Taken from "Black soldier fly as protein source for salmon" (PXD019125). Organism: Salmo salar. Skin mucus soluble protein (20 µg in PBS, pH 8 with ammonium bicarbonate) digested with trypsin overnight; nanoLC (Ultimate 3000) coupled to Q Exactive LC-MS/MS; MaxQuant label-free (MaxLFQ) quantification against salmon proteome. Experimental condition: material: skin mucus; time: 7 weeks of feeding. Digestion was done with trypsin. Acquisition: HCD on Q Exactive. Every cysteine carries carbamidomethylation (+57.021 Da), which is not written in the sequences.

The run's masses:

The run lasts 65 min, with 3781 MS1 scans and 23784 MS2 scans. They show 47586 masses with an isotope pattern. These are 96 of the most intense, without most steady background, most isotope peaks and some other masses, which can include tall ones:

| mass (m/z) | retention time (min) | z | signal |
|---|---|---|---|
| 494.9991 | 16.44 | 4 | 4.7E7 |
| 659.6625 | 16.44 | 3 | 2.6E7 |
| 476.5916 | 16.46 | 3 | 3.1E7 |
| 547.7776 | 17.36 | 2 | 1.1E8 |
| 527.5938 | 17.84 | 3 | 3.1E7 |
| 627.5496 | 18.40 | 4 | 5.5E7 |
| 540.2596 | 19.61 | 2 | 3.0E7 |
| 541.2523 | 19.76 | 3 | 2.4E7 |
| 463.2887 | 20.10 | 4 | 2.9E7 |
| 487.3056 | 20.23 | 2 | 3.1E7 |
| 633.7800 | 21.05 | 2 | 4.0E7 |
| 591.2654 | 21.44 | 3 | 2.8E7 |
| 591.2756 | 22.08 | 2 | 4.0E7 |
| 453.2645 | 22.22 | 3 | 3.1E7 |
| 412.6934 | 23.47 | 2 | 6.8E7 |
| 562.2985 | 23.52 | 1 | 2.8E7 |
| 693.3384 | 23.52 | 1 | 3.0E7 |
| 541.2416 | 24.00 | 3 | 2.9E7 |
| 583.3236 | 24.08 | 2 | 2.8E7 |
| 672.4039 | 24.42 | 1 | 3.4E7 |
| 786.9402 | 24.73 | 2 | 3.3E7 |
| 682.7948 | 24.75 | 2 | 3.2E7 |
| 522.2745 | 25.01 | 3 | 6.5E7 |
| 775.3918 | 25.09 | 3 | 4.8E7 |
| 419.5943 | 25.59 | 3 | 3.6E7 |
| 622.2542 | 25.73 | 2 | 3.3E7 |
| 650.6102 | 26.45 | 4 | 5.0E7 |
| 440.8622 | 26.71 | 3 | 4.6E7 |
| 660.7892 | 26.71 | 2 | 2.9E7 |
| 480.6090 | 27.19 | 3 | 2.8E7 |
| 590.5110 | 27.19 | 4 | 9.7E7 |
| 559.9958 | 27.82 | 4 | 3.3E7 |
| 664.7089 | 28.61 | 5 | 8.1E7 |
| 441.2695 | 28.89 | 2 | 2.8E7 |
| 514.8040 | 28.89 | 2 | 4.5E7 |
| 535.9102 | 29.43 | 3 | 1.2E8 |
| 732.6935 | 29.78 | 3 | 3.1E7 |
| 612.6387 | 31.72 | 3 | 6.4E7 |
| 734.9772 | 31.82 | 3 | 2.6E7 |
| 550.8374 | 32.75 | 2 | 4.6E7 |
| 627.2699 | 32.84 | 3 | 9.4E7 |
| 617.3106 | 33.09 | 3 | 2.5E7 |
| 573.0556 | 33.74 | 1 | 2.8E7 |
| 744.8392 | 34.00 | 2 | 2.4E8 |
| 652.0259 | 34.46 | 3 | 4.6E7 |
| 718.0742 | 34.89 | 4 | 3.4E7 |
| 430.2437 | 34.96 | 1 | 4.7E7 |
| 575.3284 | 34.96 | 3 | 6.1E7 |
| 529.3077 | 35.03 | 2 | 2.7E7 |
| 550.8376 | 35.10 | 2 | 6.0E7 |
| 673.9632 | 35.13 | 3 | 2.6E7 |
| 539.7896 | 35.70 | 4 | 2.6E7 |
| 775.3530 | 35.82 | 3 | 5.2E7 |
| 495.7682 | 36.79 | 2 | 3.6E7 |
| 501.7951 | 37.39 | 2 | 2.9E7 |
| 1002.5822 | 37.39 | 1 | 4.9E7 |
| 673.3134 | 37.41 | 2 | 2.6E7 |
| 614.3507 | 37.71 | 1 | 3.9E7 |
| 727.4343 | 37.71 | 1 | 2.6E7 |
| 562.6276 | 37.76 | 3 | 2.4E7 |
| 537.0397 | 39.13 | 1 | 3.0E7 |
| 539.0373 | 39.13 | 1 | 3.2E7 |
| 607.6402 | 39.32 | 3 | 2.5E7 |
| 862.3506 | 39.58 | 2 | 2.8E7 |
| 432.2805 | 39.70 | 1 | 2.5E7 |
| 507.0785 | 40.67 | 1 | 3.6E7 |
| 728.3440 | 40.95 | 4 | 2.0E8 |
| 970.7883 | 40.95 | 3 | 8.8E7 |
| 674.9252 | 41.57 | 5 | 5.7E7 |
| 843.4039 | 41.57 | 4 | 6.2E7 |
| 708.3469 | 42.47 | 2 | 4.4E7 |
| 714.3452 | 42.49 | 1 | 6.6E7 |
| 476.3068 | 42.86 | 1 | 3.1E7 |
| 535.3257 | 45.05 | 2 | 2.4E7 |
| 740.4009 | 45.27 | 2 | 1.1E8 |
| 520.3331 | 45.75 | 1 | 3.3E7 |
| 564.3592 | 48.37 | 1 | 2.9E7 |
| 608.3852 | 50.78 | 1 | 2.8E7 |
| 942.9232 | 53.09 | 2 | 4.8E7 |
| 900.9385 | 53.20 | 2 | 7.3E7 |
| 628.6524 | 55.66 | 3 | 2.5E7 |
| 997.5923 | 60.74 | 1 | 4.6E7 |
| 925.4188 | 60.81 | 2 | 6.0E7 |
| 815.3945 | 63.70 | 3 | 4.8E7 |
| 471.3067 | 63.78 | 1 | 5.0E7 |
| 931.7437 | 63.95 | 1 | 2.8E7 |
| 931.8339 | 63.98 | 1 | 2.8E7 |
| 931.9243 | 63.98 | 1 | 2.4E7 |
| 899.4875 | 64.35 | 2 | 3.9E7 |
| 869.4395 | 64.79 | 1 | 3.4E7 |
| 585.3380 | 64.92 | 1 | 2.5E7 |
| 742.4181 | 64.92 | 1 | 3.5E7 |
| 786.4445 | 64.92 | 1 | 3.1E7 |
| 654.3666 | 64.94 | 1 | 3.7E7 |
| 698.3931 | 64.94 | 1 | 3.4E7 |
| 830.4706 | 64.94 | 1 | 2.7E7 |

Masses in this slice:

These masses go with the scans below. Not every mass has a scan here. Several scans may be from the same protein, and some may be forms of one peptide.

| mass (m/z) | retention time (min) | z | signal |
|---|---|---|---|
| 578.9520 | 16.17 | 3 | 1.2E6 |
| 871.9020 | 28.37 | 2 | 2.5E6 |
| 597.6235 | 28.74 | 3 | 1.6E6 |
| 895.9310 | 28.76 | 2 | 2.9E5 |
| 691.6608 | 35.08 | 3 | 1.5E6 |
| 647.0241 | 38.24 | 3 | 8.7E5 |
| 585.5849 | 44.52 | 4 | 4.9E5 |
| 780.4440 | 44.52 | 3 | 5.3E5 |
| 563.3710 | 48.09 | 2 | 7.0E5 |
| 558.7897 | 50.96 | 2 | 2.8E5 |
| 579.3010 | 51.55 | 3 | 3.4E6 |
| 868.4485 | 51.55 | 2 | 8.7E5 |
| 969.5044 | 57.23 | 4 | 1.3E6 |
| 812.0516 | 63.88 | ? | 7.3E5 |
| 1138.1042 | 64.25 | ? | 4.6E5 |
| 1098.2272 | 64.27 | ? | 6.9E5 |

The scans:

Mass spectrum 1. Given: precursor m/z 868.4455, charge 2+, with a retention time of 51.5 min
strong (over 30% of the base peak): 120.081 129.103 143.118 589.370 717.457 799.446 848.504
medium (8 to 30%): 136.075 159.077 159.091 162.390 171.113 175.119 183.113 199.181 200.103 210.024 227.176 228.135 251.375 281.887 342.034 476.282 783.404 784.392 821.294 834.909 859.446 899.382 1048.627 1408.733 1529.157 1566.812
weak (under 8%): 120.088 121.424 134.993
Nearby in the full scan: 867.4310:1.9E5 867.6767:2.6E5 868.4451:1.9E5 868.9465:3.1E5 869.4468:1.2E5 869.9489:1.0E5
Ranking:
* GLGTDEDSIMKLLTSR (0.99)
From: Annexin (LOC123739485, A0ABM3EFF0)
What each peak is: a2 at 143.118 | b2 at 171.113 | y1 at 175.119 | b3 at 228.135 | y4 at 476.282 | y5 at 589.370 | y6 at 717.457 | y14++ at 783.404 | y7 at 848.504 | parent-H2O++ at 859.446 | y9 at 1048.627

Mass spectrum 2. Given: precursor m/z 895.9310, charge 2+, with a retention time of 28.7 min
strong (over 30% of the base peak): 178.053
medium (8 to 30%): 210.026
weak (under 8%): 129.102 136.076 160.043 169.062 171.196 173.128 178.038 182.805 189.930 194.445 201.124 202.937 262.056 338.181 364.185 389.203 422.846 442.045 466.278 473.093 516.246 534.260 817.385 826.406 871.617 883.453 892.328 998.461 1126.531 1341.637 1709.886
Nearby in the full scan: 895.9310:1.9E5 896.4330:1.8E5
Ranking:
* SLYSTIQGDTSGDYRK (0.90)
From: a variant or close relative of Annexin (LOC123739485, A0ABM3EFF0)
What each peak is: y1-H2O at 129.102 | imm. Y at 136.076 | a2 at 173.128 | b2 at 201.124 | b3 at 364.185 | y3 at 466.278 | b5-H2O at 534.260 | y7 at 826.406 | y9 at 998.461 | y10 at 1126.531

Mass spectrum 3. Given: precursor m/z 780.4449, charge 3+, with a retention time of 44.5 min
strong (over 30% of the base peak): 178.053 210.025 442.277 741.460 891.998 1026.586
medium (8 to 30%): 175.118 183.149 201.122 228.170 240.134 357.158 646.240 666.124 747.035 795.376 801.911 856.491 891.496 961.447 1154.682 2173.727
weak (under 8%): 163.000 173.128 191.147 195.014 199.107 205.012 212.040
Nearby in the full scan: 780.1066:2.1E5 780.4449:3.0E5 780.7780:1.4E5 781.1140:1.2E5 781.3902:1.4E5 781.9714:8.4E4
Ranking:
* ISVKEPMQTGIKAVDSLVPIGR with an M+1 precursor (0.90)
From: a variant or close relative of ATP synthase subunit alpha (ATPA, B5X195)
What each peak is: a2 at 173.128 | y1 at 175.118 | b2 at 201.122 | internal PMQ at 357.158 | y4 at 442.277 | y7 at 741.460 | y8 at 856.491 | y17++ at 891.496 | y17++ iso1 at 891.998 | y10 at 1026.586 | y11 at 1154.682

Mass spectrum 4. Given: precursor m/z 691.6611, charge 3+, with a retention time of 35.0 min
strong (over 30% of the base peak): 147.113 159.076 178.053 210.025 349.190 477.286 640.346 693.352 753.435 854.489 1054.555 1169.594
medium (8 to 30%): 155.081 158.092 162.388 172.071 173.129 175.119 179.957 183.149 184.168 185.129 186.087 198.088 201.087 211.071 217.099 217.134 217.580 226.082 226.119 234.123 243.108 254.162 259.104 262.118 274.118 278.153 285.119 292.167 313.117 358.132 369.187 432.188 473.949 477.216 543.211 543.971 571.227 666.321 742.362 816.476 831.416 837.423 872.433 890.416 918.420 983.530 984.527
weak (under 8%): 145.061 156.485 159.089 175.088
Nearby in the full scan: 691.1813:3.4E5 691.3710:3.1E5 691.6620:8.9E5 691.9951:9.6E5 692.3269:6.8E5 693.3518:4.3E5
Ranking:
* ASGNFNANQDAETLYKAMK (0.99)
From: Annexin (LOC123739485, A0ABM3EFF0)
What each peak is: y1 at 147.113 | b2 at 159.076 | b3-H2O at 198.088 | internal SGN at 259.104 | y2 at 278.153 | b4-NH3 at 313.117 | y3 at 349.190 | b5 at 477.216 | y4 at 477.286 | y5 at 640.346 | y6 at 753.435 | y7 at 854.489 | y15++ at 872.433 | y8 at 983.530 | y8 iso1 at 984.527 | y9 at 1054.555 | y10 at 1169.594

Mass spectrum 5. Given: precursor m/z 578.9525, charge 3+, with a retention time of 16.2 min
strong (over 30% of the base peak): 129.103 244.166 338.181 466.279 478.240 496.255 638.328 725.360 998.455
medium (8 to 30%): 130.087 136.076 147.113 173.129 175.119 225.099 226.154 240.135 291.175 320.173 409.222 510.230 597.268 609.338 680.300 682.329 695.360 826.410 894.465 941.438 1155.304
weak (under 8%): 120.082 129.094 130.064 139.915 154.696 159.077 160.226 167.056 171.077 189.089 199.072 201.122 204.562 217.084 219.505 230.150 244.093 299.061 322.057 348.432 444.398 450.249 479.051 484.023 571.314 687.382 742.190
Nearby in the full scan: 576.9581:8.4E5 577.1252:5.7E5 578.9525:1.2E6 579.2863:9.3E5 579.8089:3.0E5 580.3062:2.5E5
Ranking:
* SLHSAIQGDTSGDYRK (0.99)
From: a variant or close relative of Annexin (LOC123739485, A0ABM3EFF0)
What each peak is: y1-H2O at 129.103 | y1-NH3 at 130.087 | imm. Y at 136.076 | y1 at 147.113 | internal SA at 159.077 | internal TS-H2O at 171.077 | a2 at 173.129 | internal TS at 189.089 | internal DT-H2O at 199.072 | b2 at 201.122 | internal DT at 217.084 | internal HS at 225.099 | b3-H2O at 320.173 | b3 at 338.181 | internal LHSA at 409.222 | y3 at 466.279 | b5-H2O at 478.240 | b5 at 496.255 | b6 at 609.338 | y5 at 638.328 | y6 at 725.360 | y7 at 826.410 | y8 at 941.438 | y9 at 998.455

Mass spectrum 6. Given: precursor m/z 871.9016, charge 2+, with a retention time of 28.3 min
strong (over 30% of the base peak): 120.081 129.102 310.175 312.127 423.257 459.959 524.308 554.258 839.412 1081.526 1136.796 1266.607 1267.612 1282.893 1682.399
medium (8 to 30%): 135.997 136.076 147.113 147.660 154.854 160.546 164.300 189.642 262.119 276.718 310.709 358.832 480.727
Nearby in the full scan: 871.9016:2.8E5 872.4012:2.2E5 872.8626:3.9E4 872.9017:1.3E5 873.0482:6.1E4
Against scan 4, the neutral mass is about 330.17 Da lighter. Recurring here: that scan's y1. Moved by the same mass: that scan's y5 to 310.175 (y2 here), y6 to 423.257 (y3 here), y7 to 524.308 (y4 here), y10 to 839.412 (y7 here).
Ranking:
* ASGNFNANQDAETLYK (0.90)
From: Annexin (LOC123739485, A0ABM3EFF0)
What each peak is: imm. F at 120.081 | y1-H2O at 129.102 | imm. Y at 136.076 | y1 at 147.113 | internal NF at 262.119 | y2 at 310.175 | b4-H2O at 312.127 | y3 at 423.257 | y4 at 524.308 | y7 at 839.412 | y9 at 1081.526 | y11 at 1266.607 | y11 iso1 at 1267.612

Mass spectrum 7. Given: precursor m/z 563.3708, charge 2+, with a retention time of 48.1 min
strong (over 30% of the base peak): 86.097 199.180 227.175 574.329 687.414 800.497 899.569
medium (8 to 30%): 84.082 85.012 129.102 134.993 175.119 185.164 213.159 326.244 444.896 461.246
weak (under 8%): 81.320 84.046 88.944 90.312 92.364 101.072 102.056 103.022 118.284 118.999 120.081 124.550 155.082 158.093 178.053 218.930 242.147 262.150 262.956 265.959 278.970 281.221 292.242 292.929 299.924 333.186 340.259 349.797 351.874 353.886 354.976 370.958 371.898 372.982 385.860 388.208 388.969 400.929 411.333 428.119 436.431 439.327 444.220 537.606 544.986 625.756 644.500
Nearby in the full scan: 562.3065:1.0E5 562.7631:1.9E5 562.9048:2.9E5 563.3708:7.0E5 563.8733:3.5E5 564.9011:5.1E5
Ranking:
* LLVILLQASR (0.99)
From: a variant or close relative of Annexin (LOC123739485, A0ABM3EFF0)
What each peak is: imm. L/I at 86.097 | imm. Q at 101.072 | y1-NH3 at 158.093 | y1 at 175.119 | internal LV-CO at 185.164 | a2 at 199.180 | internal LV at 213.159 | b2 at 227.175 | internal LQ at 242.147 | y2 at 262.150 | b3 at 326.244 | y3 at 333.186 | internal ILL at 340.259 | a4 at 411.333 | b4 at 439.327 | y4-NH3 at 444.220 | y4 at 461.246 | y5 at 574.329 | y6 at 687.414 | y7 at 800.497 | y8 at 899.569

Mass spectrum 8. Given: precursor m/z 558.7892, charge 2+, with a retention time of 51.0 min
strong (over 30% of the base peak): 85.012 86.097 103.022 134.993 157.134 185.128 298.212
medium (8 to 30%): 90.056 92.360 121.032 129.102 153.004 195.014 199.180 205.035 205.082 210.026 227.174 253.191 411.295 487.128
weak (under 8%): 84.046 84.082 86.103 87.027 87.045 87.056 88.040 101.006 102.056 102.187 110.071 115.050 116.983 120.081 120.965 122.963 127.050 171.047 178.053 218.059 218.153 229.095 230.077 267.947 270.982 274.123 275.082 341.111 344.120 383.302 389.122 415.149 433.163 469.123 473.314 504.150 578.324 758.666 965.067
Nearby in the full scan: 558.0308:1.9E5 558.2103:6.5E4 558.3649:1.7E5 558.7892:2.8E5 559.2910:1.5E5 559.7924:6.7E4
Ranking:
* ALLLLCGGNDA (0.99)
From: a variant or close relative of Annexin (LOC123739485, A0ABM3EFF0)
What each peak is: imm. L/I at 86.097 | imm. N at 87.056 | imm. D at 88.040 | y1 at 90.056 | a2 at 157.134 | b2 at 185.128 | y2 at 205.082 | internal CGG at 275.082 | b3 at 298.212 | internal GGND at 344.120 | a4 at 383.302 | internal CGGN at 389.122 | b4 at 411.295 | y5 at 433.163

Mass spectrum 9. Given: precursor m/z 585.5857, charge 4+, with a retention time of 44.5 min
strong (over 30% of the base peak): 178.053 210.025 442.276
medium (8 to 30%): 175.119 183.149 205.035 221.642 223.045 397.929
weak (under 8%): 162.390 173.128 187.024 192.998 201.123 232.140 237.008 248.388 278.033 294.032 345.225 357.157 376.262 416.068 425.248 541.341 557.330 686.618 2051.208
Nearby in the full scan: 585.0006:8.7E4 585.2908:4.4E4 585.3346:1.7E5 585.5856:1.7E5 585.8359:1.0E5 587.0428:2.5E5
Ranking:
* ISVKEPMQTGIKAVDSLVPIGR with an M+1 precursor (0.90)
From: a variant or close relative of ATP synthase subunit alpha (ATPA, B5X195)
What each peak is: a2 at 173.128 | y1 at 175.119 | b2 at 201.123 | y4++ at 221.642 | y2 at 232.140 | y3 at 345.225 | internal PMQ at 357.157 | y4-NH3 at 425.248 | y4 at 442.276 | y5 at 541.341 | b5 at 557.330

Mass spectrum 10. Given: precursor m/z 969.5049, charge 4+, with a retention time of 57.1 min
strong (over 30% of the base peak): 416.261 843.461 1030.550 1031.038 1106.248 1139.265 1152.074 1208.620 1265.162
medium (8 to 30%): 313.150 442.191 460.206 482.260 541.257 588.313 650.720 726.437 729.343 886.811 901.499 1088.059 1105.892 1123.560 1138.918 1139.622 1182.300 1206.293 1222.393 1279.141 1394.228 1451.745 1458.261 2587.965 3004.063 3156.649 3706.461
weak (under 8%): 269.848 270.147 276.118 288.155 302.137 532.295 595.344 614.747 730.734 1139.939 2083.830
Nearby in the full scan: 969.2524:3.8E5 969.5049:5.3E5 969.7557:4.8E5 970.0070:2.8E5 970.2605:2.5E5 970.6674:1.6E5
Ranking:
* TGTAEVSSILEEKILGADTSADLEETGRVLSIGDGIAR with an M+1 precursor (0.90)
From: ATP synthase subunit alpha (ATPA, B5X195)
What each peak is: internal SSI-H2O at 270.147 | internal SSI at 288.155 | internal TAE at 302.137 | b4-H2O at 313.150 | y4 at 416.261 | b5-H2O at 442.191 | b5 at 460.206 | b6-H2O at 541.257 | y6 at 588.313 | y16++ at 843.461 | y9 at 901.499 | y20++ at 1030.550 | y21++ at 1088.059 | y22++ at 1123.560 | y33+++ at 1138.918 | y23++ at 1152.074 | y24++ at 1208.620 | y25++ at 1265.162 | y28++ at 1458.261

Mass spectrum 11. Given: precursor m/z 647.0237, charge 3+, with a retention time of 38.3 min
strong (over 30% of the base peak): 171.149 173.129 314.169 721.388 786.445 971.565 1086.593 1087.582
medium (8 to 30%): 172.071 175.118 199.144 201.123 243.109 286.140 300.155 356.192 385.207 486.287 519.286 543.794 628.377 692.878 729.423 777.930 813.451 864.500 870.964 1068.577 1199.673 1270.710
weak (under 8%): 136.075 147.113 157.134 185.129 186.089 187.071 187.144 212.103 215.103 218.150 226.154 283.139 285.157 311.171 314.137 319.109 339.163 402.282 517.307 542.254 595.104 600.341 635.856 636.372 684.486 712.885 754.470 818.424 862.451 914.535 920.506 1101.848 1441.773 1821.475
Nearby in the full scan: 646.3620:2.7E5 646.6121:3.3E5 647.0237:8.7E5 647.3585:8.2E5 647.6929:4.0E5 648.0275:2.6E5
Ranking:
* VVDALGNAIDGKGPLGSSIR (0.99)
From: ATP synthase subunit alpha (ATPA, B5X195)
What each peak is: internal AL-CO at 157.134 | a2 at 171.149 | internal GN at 172.071 | internal SI-CO at 173.129 | y1 at 175.118 | internal AL at 185.129 | internal NA at 186.089 | internal DA at 187.071 | b2 at 199.144 | internal SI at 201.123 | internal VD at 215.103 | internal GNA at 243.109 | internal LGN at 285.157 | internal VDA at 286.140 | internal DAL at 300.155 | b3 at 314.169 | internal ALGN at 356.192 | b4 at 385.207 | y10++ at 486.287 | y5 at 519.286 | y11++ at 543.794 | y12++ at 600.341 | y13++ at 635.856 | y14++ at 692.878 | y15-NH3++ at 712.885 | y15++ at 721.388 | y7 at 729.423 | y16++ at 777.930 | y8 at 786.445 | y17++ at 813.451 | y18-NH3++ at 862.451 | y18++ at 870.964 | y9 at 914.535 | y19++ at 920.506 | y10 at 971.565 | y11-H2O at 1068.577 | y11 at 1086.593 | y12 at 1199.673 | y13 at 1270.710 | y15 at 1441.773

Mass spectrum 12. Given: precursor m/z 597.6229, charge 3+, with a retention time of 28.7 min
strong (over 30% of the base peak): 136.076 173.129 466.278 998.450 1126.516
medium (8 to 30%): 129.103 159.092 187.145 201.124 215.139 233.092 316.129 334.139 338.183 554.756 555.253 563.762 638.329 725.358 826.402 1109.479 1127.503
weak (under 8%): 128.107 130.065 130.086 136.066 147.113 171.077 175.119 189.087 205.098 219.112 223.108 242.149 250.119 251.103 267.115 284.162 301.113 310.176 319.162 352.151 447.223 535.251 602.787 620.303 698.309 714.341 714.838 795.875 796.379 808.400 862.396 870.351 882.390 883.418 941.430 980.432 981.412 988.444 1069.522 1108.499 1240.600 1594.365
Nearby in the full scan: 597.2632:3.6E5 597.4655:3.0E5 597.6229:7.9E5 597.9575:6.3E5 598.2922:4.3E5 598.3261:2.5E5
Same neutral mass as scan 2, in a different charge state and at about the same time. Recurring here: scan 2's b2, y3, y7, y9 and y10.
Ranking:
* SLYSTIQGDTSGDYRK (0.99)
From: a variant or close relative of Annexin (LOC123739485, A0ABM3EFF0)
What each peak is: y1-H2O at 129.103 | y1-NH3 at 130.086 | imm. Y at 136.076 | y1 at 147.113 | internal ST-H2O at 171.077 | a2 at 173.129 | internal TI-CO at 187.145 | internal ST at 189.087 | b2 at 201.124 | internal TI at 215.139 | internal YS-CO at 223.108 | internal YS-H2O at 233.092 | internal IQ at 242.149 | internal YS at 251.103 | internal QGD at 301.113 | internal YST-H2O at 334.139 | internal YST at 352.151 | y3 at 466.278 | y10-H2O++ at 554.756 | y10-NH3++ at 555.253 | y10++ at 563.762 | y11++ at 620.303 | y5 at 638.329 | y13++ at 714.341 | y13++ iso1 at 714.838 | y6 at 725.358 | y14++ at 795.875 | y7-H2O at 808.400 | y7 at 826.402 | y8 at 941.430 | y9-H2O at 980.432 | y9 at 998.450 | y10-H2O at 1108.499 | y10-NH3 at 1109.479 | y10 at 1126.516

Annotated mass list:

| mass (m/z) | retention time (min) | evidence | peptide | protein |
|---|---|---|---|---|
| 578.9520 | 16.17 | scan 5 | SLHSAIQGDTSGDYRK | a variant or close relative of Annexin (A0ABM3EFF0) |
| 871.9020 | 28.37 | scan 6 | ASGNFNANQDAETLYK | Annexin (A0ABM3EFF0) |
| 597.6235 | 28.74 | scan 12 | SLYSTIQGDTSGDYRK | a variant or close relative of Annexin (A0ABM3EFF0) |
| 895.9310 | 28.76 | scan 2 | SLYSTIQGDTSGDYRK | a variant or close relative of Annexin (A0ABM3EFF0) |
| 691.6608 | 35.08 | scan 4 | ASGNFNANQDAETLYKAMK | Annexin (A0ABM3EFF0) |
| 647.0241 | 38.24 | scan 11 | VVDALGNAIDGKGPLGSSIR | ATPA |
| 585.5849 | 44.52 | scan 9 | ISVKEPMQTGIKAVDSLVPIGR with an M+1 precursor | a variant or close relative of ATPA |
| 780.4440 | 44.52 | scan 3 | ISVKEPMQTGIKAVDSLVPIGR with an M+1 precursor | a variant or close relative of ATPA |
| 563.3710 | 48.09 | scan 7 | LLVILLQASR | a variant or close relative of Annexin (A0ABM3EFF0) |
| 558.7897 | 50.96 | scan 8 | ALLLLCGGNDA | a variant or close relative of Annexin (A0ABM3EFF0) |
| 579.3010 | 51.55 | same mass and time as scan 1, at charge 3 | GLGTDEDSIMKLLTSR | Annexin (A0ABM3EFF0) |
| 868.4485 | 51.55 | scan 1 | GLGTDEDSIMKLLTSR | Annexin (A0ABM3EFF0) |
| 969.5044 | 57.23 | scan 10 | TGTAEVSSILEEKILGADTSADLEETGRVLSIGDGIAR with an M+1 precursor | ATPA |
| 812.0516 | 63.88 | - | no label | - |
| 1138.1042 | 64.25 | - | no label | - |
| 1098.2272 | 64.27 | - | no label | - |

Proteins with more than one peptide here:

- Scans 1, 2, 4, 5, 6, 7, 8 and 12: 7 peptides of Annexin (LOC123739485, A0ABM3EFF0) or of its close relatives.
- Scans 3, 9, 10 and 11: 3 peptides of ATP synthase subunit alpha (ATPA, B5X195) or of its close relatives.